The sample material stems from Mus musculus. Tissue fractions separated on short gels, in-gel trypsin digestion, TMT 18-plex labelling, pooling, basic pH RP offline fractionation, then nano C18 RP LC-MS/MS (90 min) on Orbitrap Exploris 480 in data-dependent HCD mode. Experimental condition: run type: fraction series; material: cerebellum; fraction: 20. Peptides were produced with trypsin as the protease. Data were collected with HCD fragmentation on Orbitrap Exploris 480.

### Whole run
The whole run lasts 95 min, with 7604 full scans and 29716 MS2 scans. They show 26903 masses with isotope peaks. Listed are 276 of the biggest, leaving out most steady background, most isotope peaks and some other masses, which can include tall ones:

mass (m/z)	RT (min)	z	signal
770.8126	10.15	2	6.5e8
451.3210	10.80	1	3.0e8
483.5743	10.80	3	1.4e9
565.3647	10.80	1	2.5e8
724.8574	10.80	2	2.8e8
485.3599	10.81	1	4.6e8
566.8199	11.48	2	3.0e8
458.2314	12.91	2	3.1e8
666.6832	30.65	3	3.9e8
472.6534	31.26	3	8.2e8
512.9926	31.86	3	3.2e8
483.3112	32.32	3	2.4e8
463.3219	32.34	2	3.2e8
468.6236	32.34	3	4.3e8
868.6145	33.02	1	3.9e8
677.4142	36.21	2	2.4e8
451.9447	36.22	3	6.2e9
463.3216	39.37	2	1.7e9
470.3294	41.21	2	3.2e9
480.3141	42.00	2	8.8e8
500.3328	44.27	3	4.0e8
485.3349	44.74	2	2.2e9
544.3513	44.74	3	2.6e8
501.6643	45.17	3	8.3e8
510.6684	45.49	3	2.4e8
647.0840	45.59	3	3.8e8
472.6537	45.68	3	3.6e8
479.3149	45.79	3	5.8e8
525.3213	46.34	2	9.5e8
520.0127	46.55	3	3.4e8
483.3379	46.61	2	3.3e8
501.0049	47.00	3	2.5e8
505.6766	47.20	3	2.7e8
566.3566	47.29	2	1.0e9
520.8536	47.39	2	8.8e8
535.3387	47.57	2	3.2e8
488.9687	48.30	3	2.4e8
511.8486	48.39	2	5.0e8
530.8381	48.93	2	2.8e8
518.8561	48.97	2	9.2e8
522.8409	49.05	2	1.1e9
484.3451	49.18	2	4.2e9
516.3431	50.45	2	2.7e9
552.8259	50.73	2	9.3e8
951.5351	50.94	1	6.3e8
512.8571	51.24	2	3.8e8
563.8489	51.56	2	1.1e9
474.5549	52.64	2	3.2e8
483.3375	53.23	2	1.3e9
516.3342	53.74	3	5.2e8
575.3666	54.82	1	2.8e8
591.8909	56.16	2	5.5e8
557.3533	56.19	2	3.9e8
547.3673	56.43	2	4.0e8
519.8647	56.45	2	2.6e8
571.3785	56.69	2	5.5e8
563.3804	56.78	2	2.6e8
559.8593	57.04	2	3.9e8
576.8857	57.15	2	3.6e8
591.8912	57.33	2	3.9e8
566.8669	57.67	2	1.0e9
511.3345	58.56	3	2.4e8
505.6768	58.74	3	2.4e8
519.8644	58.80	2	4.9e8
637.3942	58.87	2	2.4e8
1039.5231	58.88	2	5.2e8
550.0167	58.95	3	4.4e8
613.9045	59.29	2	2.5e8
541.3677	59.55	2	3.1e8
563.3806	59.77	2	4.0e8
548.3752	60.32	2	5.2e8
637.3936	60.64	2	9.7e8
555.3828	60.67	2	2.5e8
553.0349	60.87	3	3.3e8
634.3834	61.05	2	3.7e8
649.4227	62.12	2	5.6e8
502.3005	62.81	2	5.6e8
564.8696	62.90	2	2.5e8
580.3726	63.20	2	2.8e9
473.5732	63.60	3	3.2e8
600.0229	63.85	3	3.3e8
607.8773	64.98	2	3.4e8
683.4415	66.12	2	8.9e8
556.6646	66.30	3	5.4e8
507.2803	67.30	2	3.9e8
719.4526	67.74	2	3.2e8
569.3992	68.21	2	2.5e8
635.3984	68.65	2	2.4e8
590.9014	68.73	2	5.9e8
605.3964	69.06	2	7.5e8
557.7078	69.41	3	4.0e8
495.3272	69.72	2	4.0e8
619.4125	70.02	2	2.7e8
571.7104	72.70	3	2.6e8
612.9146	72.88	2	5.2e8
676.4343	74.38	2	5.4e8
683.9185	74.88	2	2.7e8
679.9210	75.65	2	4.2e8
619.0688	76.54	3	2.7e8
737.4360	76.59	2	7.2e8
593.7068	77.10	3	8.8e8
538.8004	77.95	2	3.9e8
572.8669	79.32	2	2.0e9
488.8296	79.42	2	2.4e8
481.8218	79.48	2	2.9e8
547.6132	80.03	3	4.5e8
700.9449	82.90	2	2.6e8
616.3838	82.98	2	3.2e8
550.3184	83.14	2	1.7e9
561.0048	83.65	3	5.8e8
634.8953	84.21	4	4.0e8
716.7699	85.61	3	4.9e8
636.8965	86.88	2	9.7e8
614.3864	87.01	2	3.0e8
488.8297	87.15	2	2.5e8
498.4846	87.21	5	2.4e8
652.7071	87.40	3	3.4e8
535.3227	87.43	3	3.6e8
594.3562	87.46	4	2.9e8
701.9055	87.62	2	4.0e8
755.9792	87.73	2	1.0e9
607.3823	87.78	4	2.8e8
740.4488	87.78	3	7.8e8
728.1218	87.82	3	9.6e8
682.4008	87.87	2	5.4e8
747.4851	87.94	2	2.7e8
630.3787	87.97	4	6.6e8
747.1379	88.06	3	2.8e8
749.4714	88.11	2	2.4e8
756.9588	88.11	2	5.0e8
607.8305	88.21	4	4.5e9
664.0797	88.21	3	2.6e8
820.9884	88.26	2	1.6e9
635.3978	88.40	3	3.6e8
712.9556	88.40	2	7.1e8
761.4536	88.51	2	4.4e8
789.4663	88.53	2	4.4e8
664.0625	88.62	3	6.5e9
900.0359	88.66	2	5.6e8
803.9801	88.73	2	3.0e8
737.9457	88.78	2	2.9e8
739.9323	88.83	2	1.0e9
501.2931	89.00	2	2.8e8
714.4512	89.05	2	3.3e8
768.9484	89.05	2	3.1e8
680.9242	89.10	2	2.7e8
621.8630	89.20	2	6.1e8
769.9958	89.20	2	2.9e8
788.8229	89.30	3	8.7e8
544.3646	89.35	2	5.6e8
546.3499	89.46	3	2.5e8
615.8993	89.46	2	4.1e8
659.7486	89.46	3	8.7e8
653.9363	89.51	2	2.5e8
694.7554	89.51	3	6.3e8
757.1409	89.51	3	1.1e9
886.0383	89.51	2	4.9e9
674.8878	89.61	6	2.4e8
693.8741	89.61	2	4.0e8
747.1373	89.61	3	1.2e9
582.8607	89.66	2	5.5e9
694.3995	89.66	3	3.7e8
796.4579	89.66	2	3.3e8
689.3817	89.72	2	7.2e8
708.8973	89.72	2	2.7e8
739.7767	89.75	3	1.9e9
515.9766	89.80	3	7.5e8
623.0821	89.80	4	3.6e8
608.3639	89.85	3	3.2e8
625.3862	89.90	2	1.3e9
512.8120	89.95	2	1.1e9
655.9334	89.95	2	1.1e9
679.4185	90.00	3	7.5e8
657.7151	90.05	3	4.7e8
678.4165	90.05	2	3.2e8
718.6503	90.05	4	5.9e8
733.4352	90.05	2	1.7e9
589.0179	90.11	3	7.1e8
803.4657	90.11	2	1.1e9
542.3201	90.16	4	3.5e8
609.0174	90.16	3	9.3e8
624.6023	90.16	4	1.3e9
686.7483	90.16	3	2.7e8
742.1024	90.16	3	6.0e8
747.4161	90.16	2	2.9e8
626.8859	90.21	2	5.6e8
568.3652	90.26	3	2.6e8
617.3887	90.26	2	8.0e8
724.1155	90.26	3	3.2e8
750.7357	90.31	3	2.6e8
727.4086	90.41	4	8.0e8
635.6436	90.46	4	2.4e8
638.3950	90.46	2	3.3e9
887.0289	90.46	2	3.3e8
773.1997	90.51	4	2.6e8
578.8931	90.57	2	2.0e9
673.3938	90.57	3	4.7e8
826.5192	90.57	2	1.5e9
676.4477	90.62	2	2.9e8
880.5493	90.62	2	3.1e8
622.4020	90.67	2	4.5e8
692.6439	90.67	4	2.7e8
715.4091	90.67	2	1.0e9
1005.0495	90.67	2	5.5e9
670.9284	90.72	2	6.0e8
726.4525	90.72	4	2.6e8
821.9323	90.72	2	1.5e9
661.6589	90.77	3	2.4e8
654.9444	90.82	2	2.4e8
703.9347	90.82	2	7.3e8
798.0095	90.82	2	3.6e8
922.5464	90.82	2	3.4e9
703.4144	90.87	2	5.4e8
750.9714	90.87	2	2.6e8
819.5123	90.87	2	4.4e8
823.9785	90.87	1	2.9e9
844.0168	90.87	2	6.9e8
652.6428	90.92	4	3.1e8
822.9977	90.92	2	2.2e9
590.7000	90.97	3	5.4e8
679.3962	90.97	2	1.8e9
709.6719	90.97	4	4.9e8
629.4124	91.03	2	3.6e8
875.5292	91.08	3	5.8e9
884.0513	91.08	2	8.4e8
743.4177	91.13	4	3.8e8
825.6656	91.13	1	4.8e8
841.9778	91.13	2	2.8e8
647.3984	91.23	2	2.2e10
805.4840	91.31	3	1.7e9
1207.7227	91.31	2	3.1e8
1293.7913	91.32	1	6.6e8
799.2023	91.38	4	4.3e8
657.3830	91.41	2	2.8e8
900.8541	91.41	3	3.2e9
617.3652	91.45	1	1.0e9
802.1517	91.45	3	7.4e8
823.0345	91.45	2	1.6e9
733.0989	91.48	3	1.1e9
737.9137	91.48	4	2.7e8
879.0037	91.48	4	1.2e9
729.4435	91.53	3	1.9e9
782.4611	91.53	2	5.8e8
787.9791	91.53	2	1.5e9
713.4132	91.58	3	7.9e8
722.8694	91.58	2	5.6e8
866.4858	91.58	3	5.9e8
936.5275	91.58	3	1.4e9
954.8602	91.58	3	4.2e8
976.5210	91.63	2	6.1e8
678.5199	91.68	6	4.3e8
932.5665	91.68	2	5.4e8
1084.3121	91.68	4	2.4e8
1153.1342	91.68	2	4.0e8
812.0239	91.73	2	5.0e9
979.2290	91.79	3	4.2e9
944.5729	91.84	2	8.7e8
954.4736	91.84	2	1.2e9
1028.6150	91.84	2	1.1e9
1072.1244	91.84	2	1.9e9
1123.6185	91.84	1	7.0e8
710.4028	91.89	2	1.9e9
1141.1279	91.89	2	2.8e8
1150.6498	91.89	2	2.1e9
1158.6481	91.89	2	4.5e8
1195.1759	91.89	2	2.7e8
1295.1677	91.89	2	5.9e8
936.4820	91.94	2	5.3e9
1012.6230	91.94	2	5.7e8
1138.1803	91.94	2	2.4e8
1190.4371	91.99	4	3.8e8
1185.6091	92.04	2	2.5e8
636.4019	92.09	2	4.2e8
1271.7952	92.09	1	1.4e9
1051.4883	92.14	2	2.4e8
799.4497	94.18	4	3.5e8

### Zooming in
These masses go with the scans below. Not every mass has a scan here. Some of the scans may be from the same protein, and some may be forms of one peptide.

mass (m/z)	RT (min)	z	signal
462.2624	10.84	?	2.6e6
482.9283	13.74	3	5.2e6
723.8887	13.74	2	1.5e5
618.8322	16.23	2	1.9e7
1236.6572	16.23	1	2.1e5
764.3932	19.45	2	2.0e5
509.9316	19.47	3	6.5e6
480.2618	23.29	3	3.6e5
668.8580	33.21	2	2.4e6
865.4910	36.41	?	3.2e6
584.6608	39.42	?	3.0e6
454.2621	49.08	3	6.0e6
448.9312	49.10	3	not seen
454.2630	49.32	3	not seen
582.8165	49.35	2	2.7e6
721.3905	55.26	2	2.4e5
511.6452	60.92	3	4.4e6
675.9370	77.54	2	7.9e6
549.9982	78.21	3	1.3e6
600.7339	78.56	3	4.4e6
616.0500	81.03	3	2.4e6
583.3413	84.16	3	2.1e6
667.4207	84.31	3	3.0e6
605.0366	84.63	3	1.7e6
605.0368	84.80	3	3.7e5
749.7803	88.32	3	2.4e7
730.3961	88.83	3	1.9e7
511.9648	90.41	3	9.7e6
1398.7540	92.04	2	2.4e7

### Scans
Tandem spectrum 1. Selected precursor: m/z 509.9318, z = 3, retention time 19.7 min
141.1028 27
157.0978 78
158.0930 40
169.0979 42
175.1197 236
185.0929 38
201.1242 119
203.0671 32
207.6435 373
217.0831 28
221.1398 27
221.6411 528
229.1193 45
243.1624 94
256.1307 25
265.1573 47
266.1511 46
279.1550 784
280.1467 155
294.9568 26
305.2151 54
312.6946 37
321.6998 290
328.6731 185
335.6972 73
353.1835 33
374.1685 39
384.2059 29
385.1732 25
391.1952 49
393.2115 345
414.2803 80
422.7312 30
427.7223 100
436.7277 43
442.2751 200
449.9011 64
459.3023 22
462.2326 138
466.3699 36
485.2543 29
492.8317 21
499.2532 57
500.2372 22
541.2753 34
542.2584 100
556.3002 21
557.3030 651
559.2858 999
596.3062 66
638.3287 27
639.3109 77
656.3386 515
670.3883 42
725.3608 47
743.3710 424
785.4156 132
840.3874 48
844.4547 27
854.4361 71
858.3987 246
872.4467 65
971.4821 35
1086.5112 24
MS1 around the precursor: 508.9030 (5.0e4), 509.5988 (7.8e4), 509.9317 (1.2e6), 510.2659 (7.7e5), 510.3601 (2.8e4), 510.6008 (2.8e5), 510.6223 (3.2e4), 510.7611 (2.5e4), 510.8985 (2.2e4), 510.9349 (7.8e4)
Fragment assignments: 175.1197 [y1 +R] | 391.1952 [y3 +SE] | 462.2326 [y4 +A] | 559.2858 [y5 +P] | 280.1467 [y5 2+] | 656.3386 [y6 +P] | 328.6731 [y6 2+] | 743.3710 [y7 +S] | 858.3987 [y8 +D] | 971.4821 [y9 +I] | 1086.5112 [y10 +D] | 442.2751 [b1 +[TMTpro]-H] | 221.6411 [b1 2+] | 557.3030 [b2 +D] | 279.1550 [b2 2+] | 670.3883 [b3 +I] | 335.6972 [b3 2+] | 785.4156 [b4 +D] | 393.2115 [b4 2+] | 872.4467 [b5 +S] | 436.7277 [b5 2+] | 485.2543 [b6 2+ +P] | 158.0930 [y1-NH3] | 374.1685 [y3-NH3] | 541.2753 [y5-H2O] | 542.2584 [y5-NH3] | 638.3287 [y6-H2O] | 639.3109 [y6-NH3] | 725.3608 [y7-H2O] | 840.3874 [y8-H2O] | 384.2059 [b4-H2O 2+] | 854.4361 [b5-H2O] | 427.7223 [b5-H2O 2+] | 414.2803 [a1] | 844.4547 [a5] | 141.1028 [PA-CO internal] | 157.0978 [SP-CO internal] | 169.0979 [PA internal] | 185.0929 [SP internal] | 201.1242 [DI-CO internal] | 203.0671 [DS internal] | 217.0831 [SE internal] | 229.1193 [DI internal] | 256.1307 [PAS internal] | 266.1511 [PPA internal] | 353.1835 [SPPA internal] | 385.1732 [PASE internal] | 305.2151 [tag ion]
Proposed peptide: [TMTpro]-HDIDSPPASER (0.99)

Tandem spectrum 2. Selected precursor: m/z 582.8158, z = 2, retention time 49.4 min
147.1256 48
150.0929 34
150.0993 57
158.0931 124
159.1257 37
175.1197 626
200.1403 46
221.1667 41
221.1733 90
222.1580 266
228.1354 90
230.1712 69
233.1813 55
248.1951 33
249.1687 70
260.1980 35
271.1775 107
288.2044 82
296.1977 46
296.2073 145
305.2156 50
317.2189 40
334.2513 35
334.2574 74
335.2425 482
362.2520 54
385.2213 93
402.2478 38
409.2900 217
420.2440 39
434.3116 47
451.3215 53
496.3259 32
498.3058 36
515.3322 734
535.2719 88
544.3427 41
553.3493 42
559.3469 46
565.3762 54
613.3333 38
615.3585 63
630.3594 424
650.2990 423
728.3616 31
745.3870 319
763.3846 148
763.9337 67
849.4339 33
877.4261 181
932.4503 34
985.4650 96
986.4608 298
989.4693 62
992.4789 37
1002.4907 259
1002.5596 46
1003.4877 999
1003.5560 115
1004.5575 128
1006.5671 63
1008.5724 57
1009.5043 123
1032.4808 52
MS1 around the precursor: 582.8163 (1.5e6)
Fragment assignments: 175.1197 [y1 +R] | 288.2044 [y2 +L] | 402.2478 [y3 +N] | 515.3322 [y4 +L] | 630.3594 [y5 +D] | 745.3870 [y6 +D] | 420.2440 [b1 +[TMTpro]-D] | 535.2719 [b2 +D] | 650.2990 [b3 +D] | 763.3846 [b4 +L] | 877.4261 [b5 +N] | 158.0931 [y1-NH3] | 271.1775 [y2-NH3] | 385.2213 [y3-NH3] | 498.3058 [y4-NH3] | 613.3333 [y5-NH3] | 728.3616 [y6-NH3] | 849.4339 [a5] | 200.1403 [LN-CO internal] | 228.1354 [LN internal] | 305.2156 [tag ion]
Proposed peptide: [TMTpro]-DDDLNLR (0.99)

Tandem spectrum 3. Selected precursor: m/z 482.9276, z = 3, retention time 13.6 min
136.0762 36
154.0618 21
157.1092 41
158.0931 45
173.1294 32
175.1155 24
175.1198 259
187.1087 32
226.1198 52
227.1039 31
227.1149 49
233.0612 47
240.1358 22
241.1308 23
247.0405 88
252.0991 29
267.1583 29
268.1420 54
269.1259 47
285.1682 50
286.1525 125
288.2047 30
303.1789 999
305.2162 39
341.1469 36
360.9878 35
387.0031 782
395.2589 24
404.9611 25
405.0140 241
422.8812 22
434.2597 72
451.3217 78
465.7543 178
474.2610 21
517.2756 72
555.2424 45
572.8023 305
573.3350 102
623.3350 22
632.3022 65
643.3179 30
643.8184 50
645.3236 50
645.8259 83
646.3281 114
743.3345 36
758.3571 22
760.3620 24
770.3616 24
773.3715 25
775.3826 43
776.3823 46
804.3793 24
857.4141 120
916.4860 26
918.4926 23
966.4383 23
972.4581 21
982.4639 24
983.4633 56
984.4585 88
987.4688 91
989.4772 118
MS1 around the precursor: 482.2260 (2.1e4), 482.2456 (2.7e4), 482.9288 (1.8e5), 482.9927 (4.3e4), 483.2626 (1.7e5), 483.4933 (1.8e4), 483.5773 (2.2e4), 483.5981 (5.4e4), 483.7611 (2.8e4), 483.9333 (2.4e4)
Fragment assignments: 175.1198 [y1 +R] | 303.1789 [y2 +Q] | 517.2756 [y4 +VD] | 632.3022 [y5 +D] | 760.3620 [y6 +Q] | 857.4141 [y7 +P] | 434.2597 [b1 +[TMTpro]-E] | 465.7543 [b5 2+] | 572.8023 [b7 2+ +VD] | 157.1092 [y1-H2O] | 158.0931 [y1-NH3] | 285.1682 [y2-H2O] | 286.1525 [y2-NH3] | 743.3345 [y6-NH3] | 573.3350 [b2-NH3] | 226.1198 [PQ internal] | 341.1469 [PQD internal] | 555.2424 [PQDVD internal] | 305.2162 [tag ion]
Proposed peptide: [TMTpro]-ERPQDVDQR (0.98)

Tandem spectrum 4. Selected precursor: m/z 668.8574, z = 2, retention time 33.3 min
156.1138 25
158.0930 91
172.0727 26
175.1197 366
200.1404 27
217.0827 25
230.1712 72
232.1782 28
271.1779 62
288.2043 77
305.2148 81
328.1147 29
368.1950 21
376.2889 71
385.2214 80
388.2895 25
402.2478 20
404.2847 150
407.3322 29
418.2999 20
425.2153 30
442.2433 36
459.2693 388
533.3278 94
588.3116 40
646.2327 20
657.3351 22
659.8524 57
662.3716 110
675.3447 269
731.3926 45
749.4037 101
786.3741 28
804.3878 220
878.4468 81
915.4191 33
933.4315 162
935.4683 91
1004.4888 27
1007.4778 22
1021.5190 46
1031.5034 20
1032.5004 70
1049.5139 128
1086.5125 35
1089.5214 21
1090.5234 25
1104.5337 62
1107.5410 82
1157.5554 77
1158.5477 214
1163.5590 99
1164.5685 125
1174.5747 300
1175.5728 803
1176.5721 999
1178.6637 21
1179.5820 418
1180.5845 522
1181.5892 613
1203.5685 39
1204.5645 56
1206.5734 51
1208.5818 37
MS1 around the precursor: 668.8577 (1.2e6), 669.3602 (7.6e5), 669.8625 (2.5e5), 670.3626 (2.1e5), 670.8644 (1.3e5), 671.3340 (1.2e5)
Fragment assignments: 175.1197 [y1 +R] | 288.2043 [y2 +L] | 402.2478 [y3 +N] | 459.2693 [y4 +G] | 588.3116 [y5 +E] | 675.3447 [y6 +S] | 804.3878 [y7 +E] | 933.4315 [y8 +E] | 404.2847 [b1 +[TMTpro]-V] | 533.3278 [b2 +E] | 662.3716 [b3 +E] | 749.4037 [b4 +S] | 878.4468 [b5 +E] | 935.4683 [b6 +G] | 1049.5139 [b7 +N] | 158.0930 [y1-NH3] | 271.1779 [y2-NH3] | 385.2214 [y3-NH3] | 442.2433 [y4-NH3] | 657.3351 [y6-H2O] | 786.3741 [y7-H2O] | 915.4191 [y8-H2O] | 731.3926 [b4-H2O] | 1031.5034 [b7-H2O] | 376.2889 [a1] | 1021.5190 [a7] | 659.8524 [prec-H2O 2+] | 305.2148 [tag ion]
Proposed peptide: [TMTpro]-VEESEGNLR (0.99)

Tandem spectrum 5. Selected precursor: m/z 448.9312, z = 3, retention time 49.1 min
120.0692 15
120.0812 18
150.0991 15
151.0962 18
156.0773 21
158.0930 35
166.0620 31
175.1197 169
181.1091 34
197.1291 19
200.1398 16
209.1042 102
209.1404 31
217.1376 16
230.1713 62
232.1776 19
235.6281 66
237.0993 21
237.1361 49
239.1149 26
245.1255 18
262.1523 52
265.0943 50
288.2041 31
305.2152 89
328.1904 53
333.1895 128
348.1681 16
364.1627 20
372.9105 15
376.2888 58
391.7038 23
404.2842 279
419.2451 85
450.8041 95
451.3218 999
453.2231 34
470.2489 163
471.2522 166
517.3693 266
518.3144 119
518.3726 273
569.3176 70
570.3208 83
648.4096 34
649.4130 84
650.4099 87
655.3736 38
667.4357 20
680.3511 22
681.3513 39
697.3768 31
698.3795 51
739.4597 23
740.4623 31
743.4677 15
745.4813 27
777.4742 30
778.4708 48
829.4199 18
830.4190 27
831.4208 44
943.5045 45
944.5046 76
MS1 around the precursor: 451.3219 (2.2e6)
Fragment assignments: 175.1197 [y1 +R] | 262.1523 [y2 +S] | 333.1895 [y3 +A] | 470.2489 [y4 +H] | 235.6281 [y4 2+] | 569.3176 [y5 +V] | 697.3768 [y6 +Q] | 471.2522 [y8 2+ +LM] | 404.2842 [b1 +[TMTpro]-V] | 517.3693 [b2 +L] | 648.4096 [b3 +M] | 158.0930 [y1-NH3] | 245.1255 [y2-NH3] | 453.2231 [y4-NH3] | 680.3511 [y6-NH3] | 376.2888 [a1] | 305.2152 [tag ion]
Proposed peptide: [TMTpro]-VLMQVHASR (0.99)

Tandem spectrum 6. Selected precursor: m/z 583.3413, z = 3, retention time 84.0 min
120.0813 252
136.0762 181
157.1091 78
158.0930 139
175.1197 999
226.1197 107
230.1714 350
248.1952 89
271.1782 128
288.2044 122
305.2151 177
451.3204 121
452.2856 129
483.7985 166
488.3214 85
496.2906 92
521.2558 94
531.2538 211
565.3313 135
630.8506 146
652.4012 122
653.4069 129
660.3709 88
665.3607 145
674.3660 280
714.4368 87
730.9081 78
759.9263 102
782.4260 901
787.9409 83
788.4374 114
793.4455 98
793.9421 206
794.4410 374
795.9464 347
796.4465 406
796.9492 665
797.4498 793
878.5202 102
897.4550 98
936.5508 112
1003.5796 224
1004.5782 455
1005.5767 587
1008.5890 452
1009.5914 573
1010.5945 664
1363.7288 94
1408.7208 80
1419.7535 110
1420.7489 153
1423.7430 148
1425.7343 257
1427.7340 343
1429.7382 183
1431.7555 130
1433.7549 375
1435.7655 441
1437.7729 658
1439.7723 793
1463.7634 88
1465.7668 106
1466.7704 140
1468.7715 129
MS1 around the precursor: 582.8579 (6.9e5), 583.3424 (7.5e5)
Fragment assignments: 175.1197 [y1 +R] | 288.2044 [y2 +I] | 488.3214 [y4 +SI] | 782.4260 [y6 +YM] | 897.4550 [y7 +D] | 483.7985 [b3 2+ +[TMTpro]-NK[TMTpro]D] | 565.3313 [b4 2+ +Y] | 630.8506 [b5 2+ +M] | 674.3660 [b6 2+ +S] | 730.9081 [b7 2+ +I] | 157.1091 [y1-H2O] | 158.0930 [y1-NH3] | 271.1782 [y2-NH3] | 665.3607 [b6-H2O 2+] | 136.0762 [immonium Y] | 305.2151 [tag ion]
Proposed peptide: [TMTpro]-NK[TMTpro]DYMSIIR (0.99)

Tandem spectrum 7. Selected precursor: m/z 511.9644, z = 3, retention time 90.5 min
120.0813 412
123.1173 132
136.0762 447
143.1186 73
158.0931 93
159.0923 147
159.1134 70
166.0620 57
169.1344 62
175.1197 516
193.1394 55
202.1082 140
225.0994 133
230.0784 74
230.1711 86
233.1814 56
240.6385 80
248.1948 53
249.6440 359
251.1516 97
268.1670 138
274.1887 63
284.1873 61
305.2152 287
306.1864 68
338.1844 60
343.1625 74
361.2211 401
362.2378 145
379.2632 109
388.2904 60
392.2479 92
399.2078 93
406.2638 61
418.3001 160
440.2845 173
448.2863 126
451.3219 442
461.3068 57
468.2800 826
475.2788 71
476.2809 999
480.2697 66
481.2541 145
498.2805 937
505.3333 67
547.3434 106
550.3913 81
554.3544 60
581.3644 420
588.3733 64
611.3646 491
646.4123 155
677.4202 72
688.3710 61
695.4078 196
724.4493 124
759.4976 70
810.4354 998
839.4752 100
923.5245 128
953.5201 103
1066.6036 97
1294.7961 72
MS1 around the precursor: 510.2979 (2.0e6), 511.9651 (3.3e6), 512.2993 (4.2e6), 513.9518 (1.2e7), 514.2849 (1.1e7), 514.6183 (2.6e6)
Fragment assignments: 175.1197 [y1 +R] | 274.1887 [y2 +V] | 361.2211 [y3 +S] | 498.2805 [y4 +H] | 249.6440 [y4 2+] | 611.3646 [y5 +I] | 306.1864 [y5 2+] | 724.4493 [y6 +L] | 839.4752 [y7 +D] | 953.5201 [y8 +N] | 1066.6036 [y9 +L] | 468.2800 [b1 +[TMTpro]-Y] | 581.3644 [b2 +L] | 695.4078 [b3 +N] | 810.4354 [b4 +D] | 923.5245 [b5 +L] | 158.0931 [y1-NH3] | 480.2697 [y4-H2O] | 481.2541 [y4-NH3] | 240.6385 [y4-H2O 2+] | 440.2845 [a1] | 225.0994 [HS internal] | 230.0784 [ND internal] | 251.1516 [IH internal] | 338.1844 [IHS internal] | 343.1625 [LND internal] | 136.0762 [immonium Y] | 305.2152 [tag ion]
Proposed peptide: [TMTpro]-YLNDLIHSVR (0.99)

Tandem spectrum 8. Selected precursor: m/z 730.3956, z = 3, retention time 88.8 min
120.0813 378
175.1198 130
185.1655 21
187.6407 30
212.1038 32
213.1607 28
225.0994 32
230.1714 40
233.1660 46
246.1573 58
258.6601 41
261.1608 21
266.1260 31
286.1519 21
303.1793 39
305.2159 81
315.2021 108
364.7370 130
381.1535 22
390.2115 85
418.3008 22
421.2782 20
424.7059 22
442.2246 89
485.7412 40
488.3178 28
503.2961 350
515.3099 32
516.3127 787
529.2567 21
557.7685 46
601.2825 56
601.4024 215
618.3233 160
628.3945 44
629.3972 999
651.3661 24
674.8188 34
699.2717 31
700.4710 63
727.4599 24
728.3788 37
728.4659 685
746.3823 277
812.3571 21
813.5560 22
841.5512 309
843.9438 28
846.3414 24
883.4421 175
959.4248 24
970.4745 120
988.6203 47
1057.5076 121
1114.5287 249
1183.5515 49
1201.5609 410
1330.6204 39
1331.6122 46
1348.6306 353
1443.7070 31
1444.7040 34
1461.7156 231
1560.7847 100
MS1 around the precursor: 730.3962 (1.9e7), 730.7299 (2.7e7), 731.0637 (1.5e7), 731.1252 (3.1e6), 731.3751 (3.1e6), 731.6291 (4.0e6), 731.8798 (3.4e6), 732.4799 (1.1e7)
Fragment assignments: 175.1198 [y1 +R] | 303.1793 [y2 +Q] | 390.2115 [y3 +S] | 503.2961 [y4 +L] | 618.3233 [y5 +D] | 746.3823 [y6 +Q] | 883.4421 [y7 +H] | 442.2246 [y7 2+] | 970.4745 [y8 +S] | 485.7412 [y8 2+] | 1057.5076 [y9 +S] | 529.2567 [y9 2+] | 1114.5287 [y10 +G] | 557.7685 [y10 2+] | 1201.5609 [y11 +S] | 601.2825 [y11 2+] | 1348.6306 [y12 +F] | 674.8188 [y12 2+] | 1461.7156 [y13 +L] | 1560.7847 [y14 +V] | 516.3127 [b2 +[TMTpro]-PN] | 629.3972 [b3 +I] | 728.4659 [b4 +V] | 841.5512 [b5 +L] | 988.6203 [b6 +F] | 843.9438 [b13 2+] | 286.1519 [y2-NH3] | 728.3788 [y6-H2O] | 1183.5515 [y11-H2O] | 1330.6204 [y12-H2O] | 1331.6122 [y12-NH3] | 1443.7070 [y13-H2O] | 488.3178 [a2] | 601.4024 [a3] | 700.4710 [a4] | 813.5560 [a5] | 185.1655 [IV-CO internal] | 213.1607 [IV internal] | 225.0994 [SH internal] | 233.1660 [LF-CO internal] | 261.1608 [LF internal] | 266.1260 [HQ internal] | 381.1535 [HQD internal] | 120.0813 [immonium F] | 305.2159 [tag ion] | 1444.7040 [y13-H2O M+1]
Proposed peptide: [TMTpro]-PNIVLFSGSSHQDLSQR (0.99)

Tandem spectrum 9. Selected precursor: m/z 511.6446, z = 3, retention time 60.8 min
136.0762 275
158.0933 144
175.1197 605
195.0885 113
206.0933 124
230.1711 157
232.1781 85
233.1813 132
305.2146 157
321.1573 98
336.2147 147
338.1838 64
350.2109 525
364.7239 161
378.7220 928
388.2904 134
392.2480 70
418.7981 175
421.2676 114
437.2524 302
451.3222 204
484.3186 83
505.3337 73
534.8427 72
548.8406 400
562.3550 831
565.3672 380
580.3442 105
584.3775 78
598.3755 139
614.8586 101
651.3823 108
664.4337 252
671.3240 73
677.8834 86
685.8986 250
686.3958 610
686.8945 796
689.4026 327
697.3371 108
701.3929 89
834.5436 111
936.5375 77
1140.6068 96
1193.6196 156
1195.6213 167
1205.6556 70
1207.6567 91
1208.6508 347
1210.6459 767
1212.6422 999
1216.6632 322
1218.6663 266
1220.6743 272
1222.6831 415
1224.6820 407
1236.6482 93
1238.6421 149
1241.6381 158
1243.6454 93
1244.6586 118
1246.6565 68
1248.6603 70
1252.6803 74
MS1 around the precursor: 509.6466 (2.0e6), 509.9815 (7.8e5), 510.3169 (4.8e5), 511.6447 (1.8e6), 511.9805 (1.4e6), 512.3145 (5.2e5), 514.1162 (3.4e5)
Fragment assignments: 175.1197 [y1 +R] | 338.1838 [y2 +Y] | 437.2524 [y3 +V] | 697.3371 [y5 +ME] | 418.7981 [b2 2+ +[TMTpro]-VK[TMTpro]] | 484.3186 [b3 2+ +M] | 548.8406 [b4 2+ +E] | 598.3755 [b5 2+ +V] | 158.0933 [y1-NH3] | 321.1573 [y2-NH3] | 136.0762 [immonium Y] | 305.2146 [tag ion]
Proposed peptide: [TMTpro]-VK[TMTpro]MEVYR (0.98)

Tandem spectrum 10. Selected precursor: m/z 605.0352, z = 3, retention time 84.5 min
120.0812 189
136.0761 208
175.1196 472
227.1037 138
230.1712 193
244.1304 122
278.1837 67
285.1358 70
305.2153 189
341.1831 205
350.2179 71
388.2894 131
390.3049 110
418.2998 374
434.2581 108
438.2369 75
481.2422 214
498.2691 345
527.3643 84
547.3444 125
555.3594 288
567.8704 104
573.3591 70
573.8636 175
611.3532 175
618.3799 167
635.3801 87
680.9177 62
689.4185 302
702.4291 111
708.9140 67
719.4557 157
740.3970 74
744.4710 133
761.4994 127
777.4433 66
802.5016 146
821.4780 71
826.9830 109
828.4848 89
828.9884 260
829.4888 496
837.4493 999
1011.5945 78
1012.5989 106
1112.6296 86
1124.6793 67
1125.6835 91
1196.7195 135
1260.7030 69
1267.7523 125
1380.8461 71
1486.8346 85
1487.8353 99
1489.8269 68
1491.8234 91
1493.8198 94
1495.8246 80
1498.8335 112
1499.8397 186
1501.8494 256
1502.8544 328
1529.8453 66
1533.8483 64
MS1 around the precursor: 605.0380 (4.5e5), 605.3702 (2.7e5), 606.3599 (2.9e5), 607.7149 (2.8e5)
Fragment assignments: 175.1196 [y1 +R] | 761.4994 [y4 +PGK[TMTpro]] | 1011.5945 [y6 +YS] | 1124.6793 [y7 +L] | 434.2581 [b1 +[TMTpro]-E] | 547.3444 [b2 +L] | 618.3799 [b3 +A] | 689.4185 [b4 +A] | 802.5016 [b5 +L] | 744.4710 [y4-NH3] | 136.0761 [immonium Y] | 305.2153 [tag ion] | 1125.6835 [y7 M+1]
Proposed peptide: [TMTpro]-ELAALYSPGK[TMTpro]R (0.99)

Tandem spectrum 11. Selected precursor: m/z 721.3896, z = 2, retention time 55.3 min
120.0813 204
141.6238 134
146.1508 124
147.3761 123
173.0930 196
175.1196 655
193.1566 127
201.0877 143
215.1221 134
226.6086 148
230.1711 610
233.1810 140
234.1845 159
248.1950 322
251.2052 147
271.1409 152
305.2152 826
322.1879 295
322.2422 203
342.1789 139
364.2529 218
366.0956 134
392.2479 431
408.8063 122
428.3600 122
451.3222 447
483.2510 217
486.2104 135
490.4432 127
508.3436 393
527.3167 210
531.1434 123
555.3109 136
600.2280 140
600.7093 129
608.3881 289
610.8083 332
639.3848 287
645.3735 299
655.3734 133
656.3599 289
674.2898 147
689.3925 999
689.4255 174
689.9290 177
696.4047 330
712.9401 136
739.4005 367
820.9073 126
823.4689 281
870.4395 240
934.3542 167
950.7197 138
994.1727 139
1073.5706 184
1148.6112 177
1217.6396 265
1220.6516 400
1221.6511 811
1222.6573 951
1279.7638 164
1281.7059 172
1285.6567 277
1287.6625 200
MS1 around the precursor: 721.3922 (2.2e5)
Fragment assignments: 451.3222 [y1 +K[TMTpro]] | 508.3436 [y2 +G] | 639.3848 [y3 +M] | 392.2479 [b1 +[TMTpro]-S] | 555.3109 [b2 +Y] | 656.3599 [b3 +T] | 823.4689 [y5-CH4SO] | 870.4395 [y5-NH3] | 739.4005 [b4-CH4SO] | 364.2529 [a1] | 527.3167 [a2] | 689.3925 [prec-CH4SO 2+] | 305.2152 [tag ion]
Proposed peptide: [TMTpro]-SYTM[Oxidation]MGK[TMTpro] (0.85) or [TMTpro]-SYTMM[Oxidation]GK[TMTpro] (0.15)
Same sequence; the site is what is uncertain.

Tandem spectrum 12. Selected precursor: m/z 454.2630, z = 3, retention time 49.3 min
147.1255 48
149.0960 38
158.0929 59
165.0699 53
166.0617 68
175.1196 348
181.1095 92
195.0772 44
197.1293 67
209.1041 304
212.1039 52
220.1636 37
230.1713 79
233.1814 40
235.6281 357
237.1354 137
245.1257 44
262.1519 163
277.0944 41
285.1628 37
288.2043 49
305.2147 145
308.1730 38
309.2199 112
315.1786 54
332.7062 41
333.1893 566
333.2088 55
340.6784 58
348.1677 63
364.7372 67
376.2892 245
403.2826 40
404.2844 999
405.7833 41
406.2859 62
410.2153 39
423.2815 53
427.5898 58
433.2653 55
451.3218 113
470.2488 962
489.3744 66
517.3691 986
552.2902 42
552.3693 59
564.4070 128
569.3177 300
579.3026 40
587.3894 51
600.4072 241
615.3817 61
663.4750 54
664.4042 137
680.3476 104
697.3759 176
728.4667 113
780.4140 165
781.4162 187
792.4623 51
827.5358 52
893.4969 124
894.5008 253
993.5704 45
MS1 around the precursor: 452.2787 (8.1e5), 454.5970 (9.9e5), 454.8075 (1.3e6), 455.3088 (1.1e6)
Compared with scan 5, the neutral mass is about 16.00 Da heavier. The peaks in common include that scan's b2, y1, y2, y3, y4, y4 2+, y5 and y6. Moved by the same mass: that scan's b3 to 664.4042.
Fragment assignments: 175.1196 [y1 +R] | 262.1519 [y2 +S] | 333.1893 [y3 +A] | 470.2488 [y4 +H] | 235.6281 [y4 2+] | 569.3177 [y5 +V] | 285.1628 [y5 2+] | 697.3759 [y6 +Q] | 404.2844 [b1 +[TMTpro]-V] | 517.3691 [b2 +L] | 664.4042 [b3 +M[Oxidation]] | 792.4623 [b4 +Q] | 158.0929 [y1-NH3] | 245.1257 [y2-NH3] | 315.1786 [y3-H2O] | 552.2902 [y5-NH3] | 680.3476 [y6-NH3] | 340.6784 [y6-NH3 2+] | 780.4140 [y7-CH4SO] | 893.4969 [y8-CH4SO] | 600.4072 [b3-CH4SO] | 728.4667 [b4-CH4SO] | 827.5358 [b5-CH4SO] | 376.2892 [a1] | 489.3744 [a2] | 181.1095 [HA-CO internal] | 209.1041 [HA internal] | 237.1354 [VH internal] | 308.1730 [VHA internal] | 305.2147 [tag ion]
Proposed peptide: [TMTpro]-VLM[Oxidation]QVHASR (0.99)

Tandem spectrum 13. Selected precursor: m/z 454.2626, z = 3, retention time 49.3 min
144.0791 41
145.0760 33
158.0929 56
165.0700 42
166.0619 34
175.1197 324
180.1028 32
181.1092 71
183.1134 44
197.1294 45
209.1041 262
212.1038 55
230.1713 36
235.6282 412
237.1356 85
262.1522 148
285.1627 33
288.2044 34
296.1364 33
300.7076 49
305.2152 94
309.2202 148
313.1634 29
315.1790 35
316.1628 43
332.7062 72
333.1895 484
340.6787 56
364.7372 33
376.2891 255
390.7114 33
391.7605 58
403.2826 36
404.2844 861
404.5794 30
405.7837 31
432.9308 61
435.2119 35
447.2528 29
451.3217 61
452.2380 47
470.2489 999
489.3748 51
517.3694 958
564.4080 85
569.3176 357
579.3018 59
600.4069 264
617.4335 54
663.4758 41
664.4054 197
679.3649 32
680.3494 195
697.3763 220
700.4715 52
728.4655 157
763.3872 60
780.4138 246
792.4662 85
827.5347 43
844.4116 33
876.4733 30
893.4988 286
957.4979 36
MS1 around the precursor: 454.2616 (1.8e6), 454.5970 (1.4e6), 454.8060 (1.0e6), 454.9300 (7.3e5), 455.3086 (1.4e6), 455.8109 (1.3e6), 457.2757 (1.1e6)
The same precursor as scan 12 and at about the same time. Shared peaks include scan 12's y1, y2, y3, y4, y4 2+, y5, y5 2+ and y6.
Fragment assignments: 175.1197 [y1 +R] | 262.1522 [y2 +S] | 333.1895 [y3 +A] | 470.2489 [y4 +H] | 235.6282 [y4 2+] | 569.3176 [y5 +V] | 285.1627 [y5 2+] | 697.3763 [y6 +Q] | 844.4116 [y7 +M[Oxidation]] | 957.4979 [y8 +L] | 404.2844 [b1 +[TMTpro]-V] | 517.3694 [b2 +L] | 664.4054 [b3 +M[Oxidation]] | 792.4662 [b4 +Q] | 158.0929 [y1-NH3] | 315.1790 [y3-H2O] | 316.1628 [y3-NH3] | 452.2380 [y4-H2O] | 679.3649 [y6-H2O] | 680.3494 [y6-NH3] | 340.6787 [y6-NH3 2+] | 780.4138 [y7-CH4SO] | 893.4988 [y8-CH4SO] | 600.4069 [b3-CH4SO] | 728.4655 [b4-CH4SO] | 827.5347 [b5-CH4SO] | 376.2891 [a1] | 489.3748 [a2] | 432.9308 [prec-CH4SO 3+] | 181.1092 [HA-CO internal] | 209.1041 [HA internal] | 237.1356 [VH internal] | 296.1364 [HAS internal] | 305.2152 [tag ion]
Proposed peptide: [TMTpro]-VLM[Oxidation]QVHASR (0.99)

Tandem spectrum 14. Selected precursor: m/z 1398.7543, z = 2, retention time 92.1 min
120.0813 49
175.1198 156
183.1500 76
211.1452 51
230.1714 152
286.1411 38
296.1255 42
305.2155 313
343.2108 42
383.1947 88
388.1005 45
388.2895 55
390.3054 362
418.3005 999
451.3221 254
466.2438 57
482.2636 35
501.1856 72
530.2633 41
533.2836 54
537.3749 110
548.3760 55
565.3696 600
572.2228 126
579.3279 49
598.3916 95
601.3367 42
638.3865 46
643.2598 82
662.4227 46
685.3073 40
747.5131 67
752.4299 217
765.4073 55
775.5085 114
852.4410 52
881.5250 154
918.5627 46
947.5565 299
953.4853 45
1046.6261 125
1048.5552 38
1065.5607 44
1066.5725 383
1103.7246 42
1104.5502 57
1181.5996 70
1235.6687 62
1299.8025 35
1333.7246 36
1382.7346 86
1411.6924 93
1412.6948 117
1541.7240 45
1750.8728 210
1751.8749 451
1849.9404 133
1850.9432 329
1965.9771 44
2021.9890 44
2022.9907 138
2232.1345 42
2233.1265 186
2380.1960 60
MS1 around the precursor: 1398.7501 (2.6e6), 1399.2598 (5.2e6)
Fragment assignments: 175.1198 [y1 +R] | 466.2438 [y3 +YQ] | 579.3279 [y4 +L] | 765.4073 [y5 +W] | 852.4410 [y6 +S] | 953.4853 [y7 +T] | 1066.5725 [y8 +L] | 1181.5996 [y9 +D] | 1411.6924 [y11 +TE] | 1750.8728 [y14 +PLE] | 1849.9404 [y15 +V] | 2021.9890 [y17 +GD] | 2232.1345 [y19 +PI] | 418.3005 [b1 +[TMTpro]-I] | 565.3696 [b2 +F] | 662.4227 [b3 +P] | 775.5085 [b4 +I] | 947.5565 [b6 +GD] | 1046.6261 [b7 +V] | 1048.5552 [y8-H2O] | 390.3054 [a1] | 537.3749 [a2] | 747.5131 [a4] | 183.1500 [PI-CO internal] | 211.1452 [PI internal] | 286.1411 [IGD internal] | 383.1947 [PIGD internal] | 482.2636 [PIGDV internal] | 685.3073 [PLETED internal] | 120.0813 [immonium F] | 305.2155 [tag ion] | 1412.6948 [y11 M+1]
Proposed peptide: [TMTpro]-IFPIGDVPLETEDLTSWLYQR (0.99)

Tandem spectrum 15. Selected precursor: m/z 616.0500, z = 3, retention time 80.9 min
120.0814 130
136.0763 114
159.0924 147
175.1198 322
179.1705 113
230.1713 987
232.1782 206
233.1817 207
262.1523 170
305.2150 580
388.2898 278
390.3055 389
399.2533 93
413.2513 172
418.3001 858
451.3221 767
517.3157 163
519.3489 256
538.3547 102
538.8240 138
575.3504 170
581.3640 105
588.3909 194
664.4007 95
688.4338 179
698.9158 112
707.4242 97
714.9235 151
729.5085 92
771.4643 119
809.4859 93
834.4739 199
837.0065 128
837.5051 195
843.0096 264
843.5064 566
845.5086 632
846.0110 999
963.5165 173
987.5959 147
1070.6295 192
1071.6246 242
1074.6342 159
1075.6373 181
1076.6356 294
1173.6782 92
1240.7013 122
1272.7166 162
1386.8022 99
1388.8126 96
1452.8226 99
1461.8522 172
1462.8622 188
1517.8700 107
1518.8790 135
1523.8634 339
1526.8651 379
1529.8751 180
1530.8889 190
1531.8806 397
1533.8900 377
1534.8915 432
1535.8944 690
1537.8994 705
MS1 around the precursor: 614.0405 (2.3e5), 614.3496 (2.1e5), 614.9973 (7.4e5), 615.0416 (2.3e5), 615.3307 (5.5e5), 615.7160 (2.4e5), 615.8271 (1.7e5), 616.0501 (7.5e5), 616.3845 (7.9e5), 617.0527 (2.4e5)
Fragment assignments: 451.3221 [y1 +K[TMTpro]] | 664.4007 [y5 2+] | 714.9235 [y6 2+ +T] | 418.3001 [b1 +[TMTpro]-L] | 519.3489 [b2 +T] | 834.4739 [b4 +WE] | 963.5165 [b5 +E] | 390.3055 [a1] | 159.0924 [immonium W] | 305.2150 [tag ion]
Proposed peptide: [TMTpro]-LTWEEK[TMTpro]K[TMTpro] (0.95)

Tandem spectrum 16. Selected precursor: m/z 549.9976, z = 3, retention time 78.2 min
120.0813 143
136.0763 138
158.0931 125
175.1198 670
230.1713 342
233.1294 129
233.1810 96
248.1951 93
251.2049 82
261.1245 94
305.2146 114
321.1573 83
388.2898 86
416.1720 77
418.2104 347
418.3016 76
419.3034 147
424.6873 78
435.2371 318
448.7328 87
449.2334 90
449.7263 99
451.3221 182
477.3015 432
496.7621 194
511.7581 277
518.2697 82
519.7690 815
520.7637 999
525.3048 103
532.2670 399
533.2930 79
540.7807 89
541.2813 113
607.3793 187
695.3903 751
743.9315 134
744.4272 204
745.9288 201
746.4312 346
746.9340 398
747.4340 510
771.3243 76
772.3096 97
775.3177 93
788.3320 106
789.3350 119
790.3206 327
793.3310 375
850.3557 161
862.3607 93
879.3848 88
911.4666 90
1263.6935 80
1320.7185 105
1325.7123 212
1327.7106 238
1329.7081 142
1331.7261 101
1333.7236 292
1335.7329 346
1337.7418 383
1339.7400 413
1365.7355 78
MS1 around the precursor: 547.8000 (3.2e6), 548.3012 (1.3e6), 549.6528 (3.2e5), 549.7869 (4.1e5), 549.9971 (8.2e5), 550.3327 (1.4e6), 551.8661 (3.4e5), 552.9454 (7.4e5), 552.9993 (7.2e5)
Fragment assignments: 175.1198 [y1 +R] | 435.2371 [y3 +PY] | 695.3903 [y5 +FI] | 911.4666 [y7 +TD] | 477.3015 [b3 2+ +[TMTpro]-K[TMTpro]TD] | 607.3793 [b5 2+ +FI] | 158.0931 [y1-NH3] | 321.1573 [y2-NH3] | 418.2104 [y3-NH3] | 120.0813 [immonium F] | 136.0763 [immonium Y] | 305.2146 [tag ion]
Proposed peptide: [TMTpro]-K[TMTpro]TDFIPYR (0.95)

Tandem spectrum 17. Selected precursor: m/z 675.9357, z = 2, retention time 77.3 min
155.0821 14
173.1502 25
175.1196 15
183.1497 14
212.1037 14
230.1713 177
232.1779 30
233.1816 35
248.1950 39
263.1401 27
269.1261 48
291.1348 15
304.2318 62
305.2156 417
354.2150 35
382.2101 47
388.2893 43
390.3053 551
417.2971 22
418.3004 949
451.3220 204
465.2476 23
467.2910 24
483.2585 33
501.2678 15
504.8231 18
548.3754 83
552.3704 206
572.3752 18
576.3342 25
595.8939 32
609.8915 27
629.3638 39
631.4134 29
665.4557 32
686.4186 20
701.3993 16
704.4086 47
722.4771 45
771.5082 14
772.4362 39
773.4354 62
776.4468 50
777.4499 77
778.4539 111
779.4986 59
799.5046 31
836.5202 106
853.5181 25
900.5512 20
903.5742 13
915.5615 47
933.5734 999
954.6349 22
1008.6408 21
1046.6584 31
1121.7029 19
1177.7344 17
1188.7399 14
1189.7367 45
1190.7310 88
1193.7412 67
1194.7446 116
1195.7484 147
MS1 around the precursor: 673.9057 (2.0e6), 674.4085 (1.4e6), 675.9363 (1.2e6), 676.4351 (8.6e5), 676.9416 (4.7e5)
Fragment assignments: 451.3220 [y1 +K[TMTpro]] | 552.3704 [y2 +T] | 665.4557 [y3 +I] | 722.4771 [y4 +G] | 779.4986 [y5 +G] | 836.5202 [y6 +G] | 933.5734 [y7 +P] | 467.2910 [y7 2+] | 418.3004 [b1 +[TMTpro]-I] | 572.3752 [b3 +PG] | 686.4186 [b5 +GG] | 799.5046 [b6 +I] | 900.5512 [b7 +T] | 915.5615 [y7-H2O] | 390.3053 [a1] | 771.5082 [a6] | 155.0821 [PG internal] | 212.1037 [PGG internal] | 269.1261 [PGGG internal] | 382.2101 [PGGGI internal] | 483.2585 [PGGGIT internal] | 305.2156 [tag ion]
Proposed peptide: [TMTpro]-IPGGGITK[TMTpro] (0.99)

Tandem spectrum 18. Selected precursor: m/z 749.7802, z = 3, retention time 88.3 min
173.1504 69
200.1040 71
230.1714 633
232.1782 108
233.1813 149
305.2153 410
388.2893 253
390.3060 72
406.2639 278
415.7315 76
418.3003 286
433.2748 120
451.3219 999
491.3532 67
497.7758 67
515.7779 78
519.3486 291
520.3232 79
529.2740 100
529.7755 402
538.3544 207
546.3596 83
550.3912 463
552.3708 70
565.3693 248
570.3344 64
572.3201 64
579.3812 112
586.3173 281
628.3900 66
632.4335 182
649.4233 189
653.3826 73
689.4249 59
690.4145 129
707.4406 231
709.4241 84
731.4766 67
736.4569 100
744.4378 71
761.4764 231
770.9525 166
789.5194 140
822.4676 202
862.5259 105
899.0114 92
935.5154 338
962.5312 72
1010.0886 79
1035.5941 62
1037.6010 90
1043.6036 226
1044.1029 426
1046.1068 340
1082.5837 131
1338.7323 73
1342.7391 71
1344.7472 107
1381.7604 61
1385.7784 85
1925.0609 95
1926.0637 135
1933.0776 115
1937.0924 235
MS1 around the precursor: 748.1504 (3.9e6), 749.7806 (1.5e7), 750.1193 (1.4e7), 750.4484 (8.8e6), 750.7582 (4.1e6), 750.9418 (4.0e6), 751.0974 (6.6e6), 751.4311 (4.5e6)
Fragment assignments: 451.3219 [y1 +K[TMTpro]] | 579.3812 [y2 +Q] | 707.4406 [y3 +Q] | 822.4676 [y4 +D] | 406.2639 [b1 +[TMTpro]-T] | 519.3486 [b2 +I] | 632.4335 [b3 +I] | 761.4764 [b4 +E] | 862.5259 [b5 +T] | 770.9525 [b8 2+ +MK[TMTpro]D] | 899.0114 [b10 2+ +QQ] | 689.4249 [y3-H2O] | 690.4145 [y3-NH3] | 491.3532 [a2] | 305.2153 [tag ion]
Proposed peptide: [TMTpro]-TIIETMK[TMTpro]DQQK[TMTpro] (0.99)
Another precursor seems to contribute: [TMTpro]-LFPNADSK[TMTpro], charge 2, m/z 750.44; its peaks: 538.3544 [y2] | 565.3693 [b2] | 653.3826 [y3] | 935.5154 [y6] | 962.5312 [b6] | 1082.5837 [y7]

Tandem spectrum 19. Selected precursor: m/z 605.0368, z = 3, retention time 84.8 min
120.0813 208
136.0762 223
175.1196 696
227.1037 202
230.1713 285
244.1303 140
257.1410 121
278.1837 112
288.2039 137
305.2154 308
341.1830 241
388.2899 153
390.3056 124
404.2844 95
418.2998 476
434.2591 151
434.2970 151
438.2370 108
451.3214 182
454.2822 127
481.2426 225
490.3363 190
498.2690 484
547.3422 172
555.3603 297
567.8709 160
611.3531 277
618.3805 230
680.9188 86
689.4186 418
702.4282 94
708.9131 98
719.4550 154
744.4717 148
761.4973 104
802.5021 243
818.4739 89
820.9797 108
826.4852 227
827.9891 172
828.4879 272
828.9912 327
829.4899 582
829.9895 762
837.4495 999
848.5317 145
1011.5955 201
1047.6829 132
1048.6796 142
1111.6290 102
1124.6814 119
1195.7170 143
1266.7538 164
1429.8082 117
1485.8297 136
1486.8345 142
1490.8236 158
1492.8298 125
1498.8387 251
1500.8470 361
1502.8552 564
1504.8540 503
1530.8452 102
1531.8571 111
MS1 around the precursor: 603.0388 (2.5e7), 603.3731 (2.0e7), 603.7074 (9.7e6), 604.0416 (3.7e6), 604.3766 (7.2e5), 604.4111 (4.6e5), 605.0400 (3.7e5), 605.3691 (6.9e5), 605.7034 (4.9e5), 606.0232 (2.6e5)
Same precursor as scan 10 and at about the same time. Recurring here: scan 10's b2, b3, b4, b5, y1, y4, y6 and y7.
Fragment assignments: 175.1196 [y1 +R] | 761.4973 [y4 +PGK[TMTpro]] | 848.5317 [y5 +S] | 1011.5955 [y6 +Y] | 1124.6814 [y7 +L] | 1195.7170 [y8 +A] | 1266.7538 [y9 +A] | 434.2591 [b1 +[TMTpro]-E] | 547.3422 [b2 +L] | 618.3805 [b3 +A] | 689.4186 [b4 +A] | 802.5021 [b5 +L] | 744.4717 [y4-NH3] | 136.0762 [immonium Y] | 305.2154 [tag ion]
Proposed peptide: [TMTpro]-ELAALYSPGK[TMTpro]R (0.99)

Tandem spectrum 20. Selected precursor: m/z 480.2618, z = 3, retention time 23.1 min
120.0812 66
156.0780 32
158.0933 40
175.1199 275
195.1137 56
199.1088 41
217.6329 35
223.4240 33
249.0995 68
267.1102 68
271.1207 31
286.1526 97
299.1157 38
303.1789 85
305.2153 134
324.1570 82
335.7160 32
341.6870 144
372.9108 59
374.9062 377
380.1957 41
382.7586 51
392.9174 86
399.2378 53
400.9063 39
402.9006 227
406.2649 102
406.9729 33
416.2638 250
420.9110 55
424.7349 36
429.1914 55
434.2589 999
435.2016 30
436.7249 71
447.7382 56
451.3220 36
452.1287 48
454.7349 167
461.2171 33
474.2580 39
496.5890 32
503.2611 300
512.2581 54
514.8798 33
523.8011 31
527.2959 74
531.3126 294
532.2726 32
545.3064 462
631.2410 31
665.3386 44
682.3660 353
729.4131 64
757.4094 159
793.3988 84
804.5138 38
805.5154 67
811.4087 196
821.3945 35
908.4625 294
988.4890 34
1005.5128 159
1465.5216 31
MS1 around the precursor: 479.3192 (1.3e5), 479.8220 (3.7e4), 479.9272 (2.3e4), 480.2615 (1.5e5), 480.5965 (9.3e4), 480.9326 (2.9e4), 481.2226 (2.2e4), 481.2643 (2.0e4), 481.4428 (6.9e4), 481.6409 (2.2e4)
Fragment assignments: 175.1199 [y1 +R] | 303.1789 [y2 +Q] | 416.2638 [y3 +L] | 545.3064 [y4 +E] | 682.3660 [y5 +H] | 341.6870 [y5 2+] | 811.4087 [y6 +E] | 908.4625 [y7 +P] | 454.7349 [y7 2+] | 1005.5128 [y8 +P] | 503.2611 [y8 2+] | 434.2589 [b1 +[TMTpro]-E] | 531.3126 [b2 +P] | 757.4094 [b4 +PE] | 447.7382 [b5 2+ +H] | 512.2581 [b6 2+ +E] | 158.0933 [y1-NH3] | 286.1526 [y2-NH3] | 399.2378 [y3-NH3] | 527.2959 [y4-H2O] | 665.3386 [y5-NH3] | 793.3988 [y6-H2O] | 988.4890 [y8-NH3] | 406.2649 [a1] | 729.4131 [a4] | 474.2580 [prec-H2O 3+] | 195.1137 [PP internal] | 249.0995 [EH-H2O internal] | 267.1102 [EH internal] | 324.1570 [PPE internal] | 380.1957 [HEL internal] | 461.2171 [PPEH internal] | 305.2153 [tag ion]
Proposed peptide: [TMTpro]-EPPEHELQR (0.99)

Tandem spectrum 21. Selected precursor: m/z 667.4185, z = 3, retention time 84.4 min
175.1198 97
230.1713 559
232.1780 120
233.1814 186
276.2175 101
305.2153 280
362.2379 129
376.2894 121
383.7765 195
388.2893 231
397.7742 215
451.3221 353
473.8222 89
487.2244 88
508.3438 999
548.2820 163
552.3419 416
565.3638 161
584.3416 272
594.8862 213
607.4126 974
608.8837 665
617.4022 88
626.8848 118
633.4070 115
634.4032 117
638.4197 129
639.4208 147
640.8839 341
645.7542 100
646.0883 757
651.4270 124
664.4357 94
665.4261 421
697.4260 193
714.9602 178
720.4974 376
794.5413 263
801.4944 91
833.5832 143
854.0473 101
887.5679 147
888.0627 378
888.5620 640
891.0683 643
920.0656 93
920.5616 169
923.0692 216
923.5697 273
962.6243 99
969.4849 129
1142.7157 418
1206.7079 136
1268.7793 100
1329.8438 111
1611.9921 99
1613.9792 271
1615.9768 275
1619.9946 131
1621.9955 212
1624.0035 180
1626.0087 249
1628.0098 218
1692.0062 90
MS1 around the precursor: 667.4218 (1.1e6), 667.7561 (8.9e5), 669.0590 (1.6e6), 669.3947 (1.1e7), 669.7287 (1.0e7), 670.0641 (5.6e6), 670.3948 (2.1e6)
Fragment assignments: 451.3221 [y1 +K[TMTpro]] | 508.3438 [y2 +G] | 607.4126 [y3 +V] | 720.4974 [y4 +I] | 833.5832 [y5 +L] | 962.6243 [y6 +E] | 1206.7079 [y8 +PM[Oxidation]] | 362.2379 [b1 +[TMTpro]-G] | 794.5413 [b2 +K[TMTpro]] | 397.7742 [b2 2+] | 584.3416 [b5 2+ +PM[Oxidation]E] | 640.8839 [b6 2+ +L] | 697.4260 [b7 2+ +I] | 1142.7157 [y8-CH4SO] | 1621.9955 [y9-NH3] | 1329.8438 [b7-CH4SO] | 646.0883 [prec-CH4SO 3+] | 487.2244 [PM[Oxidation]EL internal] | 305.2153 [tag ion]
Proposed peptide: [TMTpro]-GK[TMTpro]PM[Oxidation]ELIVGK[TMTpro] (0.99)

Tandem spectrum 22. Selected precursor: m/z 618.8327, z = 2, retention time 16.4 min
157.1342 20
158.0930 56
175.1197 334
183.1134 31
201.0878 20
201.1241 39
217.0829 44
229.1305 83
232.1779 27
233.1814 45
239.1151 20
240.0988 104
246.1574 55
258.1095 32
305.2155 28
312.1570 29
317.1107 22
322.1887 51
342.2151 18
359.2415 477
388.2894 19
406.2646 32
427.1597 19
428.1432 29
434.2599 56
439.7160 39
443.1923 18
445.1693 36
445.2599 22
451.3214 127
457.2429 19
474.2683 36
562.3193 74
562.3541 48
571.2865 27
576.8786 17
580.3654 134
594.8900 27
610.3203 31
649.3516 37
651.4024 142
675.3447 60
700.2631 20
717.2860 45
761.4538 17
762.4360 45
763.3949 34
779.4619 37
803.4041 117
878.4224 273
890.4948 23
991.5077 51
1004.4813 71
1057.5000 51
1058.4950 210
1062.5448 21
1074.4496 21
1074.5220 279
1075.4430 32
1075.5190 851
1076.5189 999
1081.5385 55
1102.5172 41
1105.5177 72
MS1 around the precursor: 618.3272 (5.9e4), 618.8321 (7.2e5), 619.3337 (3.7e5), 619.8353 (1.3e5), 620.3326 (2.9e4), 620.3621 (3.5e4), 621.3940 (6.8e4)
Fragment assignments: 175.1197 [y1 +R] | 246.1574 [y2 +A] | 359.2415 [y3 +I] | 474.2683 [y4 +D] | 675.3447 [y6 +SN] | 803.4041 [y7 +Q] | 434.2599 [b1 +[TMTpro]-E] | 562.3193 [b2 +Q] | 649.3516 [b3 +S] | 763.3949 [b4 +N] | 878.4224 [b5 +D] | 991.5077 [b6 +I] | 1062.5448 [b7 +A] | 158.0930 [y1-NH3] | 229.1305 [y2-NH3] | 342.2151 [y3-NH3] | 457.2429 [y4-NH3] | 571.2865 [y5-NH3] | 406.2646 [a1] | 610.3203 [prec-NH3 2+] | 317.1107 [SND internal] | 445.1693 [QSND internal] | 305.2155 [tag ion]
Proposed peptide: [TMTpro]-EQSNDIAR (0.99)

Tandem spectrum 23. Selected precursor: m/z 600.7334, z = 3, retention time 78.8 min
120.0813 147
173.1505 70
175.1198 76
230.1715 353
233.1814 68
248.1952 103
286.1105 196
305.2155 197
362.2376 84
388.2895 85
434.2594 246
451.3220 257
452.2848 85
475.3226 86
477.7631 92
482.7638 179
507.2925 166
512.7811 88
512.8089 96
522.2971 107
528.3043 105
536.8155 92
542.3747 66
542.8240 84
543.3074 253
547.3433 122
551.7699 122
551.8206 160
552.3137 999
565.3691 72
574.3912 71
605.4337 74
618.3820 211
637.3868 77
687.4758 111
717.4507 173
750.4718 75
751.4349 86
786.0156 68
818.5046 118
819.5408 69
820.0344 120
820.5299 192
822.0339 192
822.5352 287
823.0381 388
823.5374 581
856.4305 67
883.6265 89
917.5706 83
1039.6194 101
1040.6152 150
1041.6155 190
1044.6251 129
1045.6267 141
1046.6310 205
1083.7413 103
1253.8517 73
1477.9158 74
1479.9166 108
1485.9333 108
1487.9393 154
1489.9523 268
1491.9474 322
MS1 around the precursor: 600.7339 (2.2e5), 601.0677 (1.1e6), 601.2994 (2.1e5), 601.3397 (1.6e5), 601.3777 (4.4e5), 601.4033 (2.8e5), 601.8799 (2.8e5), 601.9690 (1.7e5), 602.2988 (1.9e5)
Fragment assignments: 451.3220 [y1 +K[TMTpro]] | 883.6265 [y2 +K[TMTpro]] | 1083.7413 [y4 +TV] | 542.3747 [y4 2+] | 1253.8517 [y6 +AV] | 434.2594 [b1 +[TMTpro]-E] | 547.3433 [b2 +I] | 618.3820 [b3 +A] | 717.4507 [b4 +V] | 818.5046 [b5 +T] | 917.5706 [b6 +V] | 305.2155 [tag ion]
Proposed peptide: [TMTpro]-EIAVTVK[TMTpro]K[TMTpro] (0.99)

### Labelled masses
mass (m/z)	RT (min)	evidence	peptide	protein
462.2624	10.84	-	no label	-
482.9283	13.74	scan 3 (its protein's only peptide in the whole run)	[TMTpro]-ERPQDVDQR	Akt1 (rests on one peptide)
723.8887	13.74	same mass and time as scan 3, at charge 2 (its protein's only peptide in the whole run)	[TMTpro]-ERPQDVDQR	Akt1 (rests on one peptide)
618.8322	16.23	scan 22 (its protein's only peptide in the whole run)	[TMTpro]-EQSNDIAR	Cbx5 (rests on one peptide)
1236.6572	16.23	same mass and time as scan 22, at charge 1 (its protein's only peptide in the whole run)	[TMTpro]-EQSNDIAR	Cbx5 (rests on one peptide)
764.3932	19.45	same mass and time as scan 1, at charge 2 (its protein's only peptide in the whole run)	[TMTpro]-HDIDSPPASER	Frrs1l (rests on one peptide)
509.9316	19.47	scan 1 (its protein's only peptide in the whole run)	[TMTpro]-HDIDSPPASER	Frrs1l (rests on one peptide)
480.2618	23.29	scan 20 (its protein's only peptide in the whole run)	[TMTpro]-EPPEHELQR	rp9 (rests on one peptide)
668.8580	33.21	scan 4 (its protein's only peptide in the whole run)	[TMTpro]-VEESEGNLR	Crocc (rests on one peptide)
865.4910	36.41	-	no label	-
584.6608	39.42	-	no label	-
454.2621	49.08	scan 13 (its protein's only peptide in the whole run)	[TMTpro]-VLM[Oxidation]QVHASR	Slc25a25 (rests on one peptide)
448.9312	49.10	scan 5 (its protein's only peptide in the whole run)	[TMTpro]-VLMQVHASR	Slc25a25 (rests on one peptide)
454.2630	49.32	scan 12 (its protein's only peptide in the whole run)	[TMTpro]-VLM[Oxidation]QVHASR	Slc25a25 (rests on one peptide)
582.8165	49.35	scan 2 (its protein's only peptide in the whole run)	[TMTpro]-DDDLNLR	Col6a2 (rests on one peptide)
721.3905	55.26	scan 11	[TMTpro]-SYTM[Oxidation]MGK[TMTpro] (site uncertain)	Kif1a (or a close relative)
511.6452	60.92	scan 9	[TMTpro]-VK[TMTpro]MEVYR	Pkp4
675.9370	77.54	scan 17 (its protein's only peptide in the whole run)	[TMTpro]-IPGGGITK[TMTpro]	Psmg2 (rests on one peptide)
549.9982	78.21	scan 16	[TMTpro]-K[TMTpro]TDFIPYR	Kif1a (or a close relative)
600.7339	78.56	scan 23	[TMTpro]-EIAVTVK[TMTpro]K[TMTpro]	Cct7
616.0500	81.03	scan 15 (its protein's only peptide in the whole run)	[TMTpro]-LTWEEK[TMTpro]K[TMTpro]	Hexim1 (rests on one peptide)
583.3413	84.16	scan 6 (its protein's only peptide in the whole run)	[TMTpro]-NK[TMTpro]DYMSIIR	Gne (rests on one peptide)
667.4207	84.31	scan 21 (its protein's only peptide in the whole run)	[TMTpro]-GK[TMTpro]PM[Oxidation]ELIVGK[TMTpro]	Aip (rests on one peptide)
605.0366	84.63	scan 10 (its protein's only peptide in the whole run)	[TMTpro]-ELAALYSPGK[TMTpro]R	Predicted gene 20431 (E9PY39) (rests on one peptide)
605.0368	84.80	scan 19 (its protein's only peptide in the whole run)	[TMTpro]-ELAALYSPGK[TMTpro]R	Predicted gene 20431 (E9PY39) (rests on one peptide)
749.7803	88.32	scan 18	[TMTpro]-TIIETMK[TMTpro]DQQK[TMTpro]	Sh3kbp1
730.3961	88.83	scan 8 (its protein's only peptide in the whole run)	[TMTpro]-PNIVLFSGSSHQDLSQR	Prps2 (rests on one peptide)
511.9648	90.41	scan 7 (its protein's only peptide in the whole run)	[TMTpro]-YLNDLIHSVR	Akap10 (rests on one peptide)
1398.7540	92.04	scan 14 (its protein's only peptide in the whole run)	[TMTpro]-IFPIGDVPLETEDLTSWLYQR	Lpgat1 (rests on one peptide)

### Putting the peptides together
- Scans 11 and 16: 2 peptides of Kinesin-like protein KIF1A (Kif1a, P33173). These scans cover residues 104-110 and 300-307 of its 1695 residues. Each could also come from a close relative.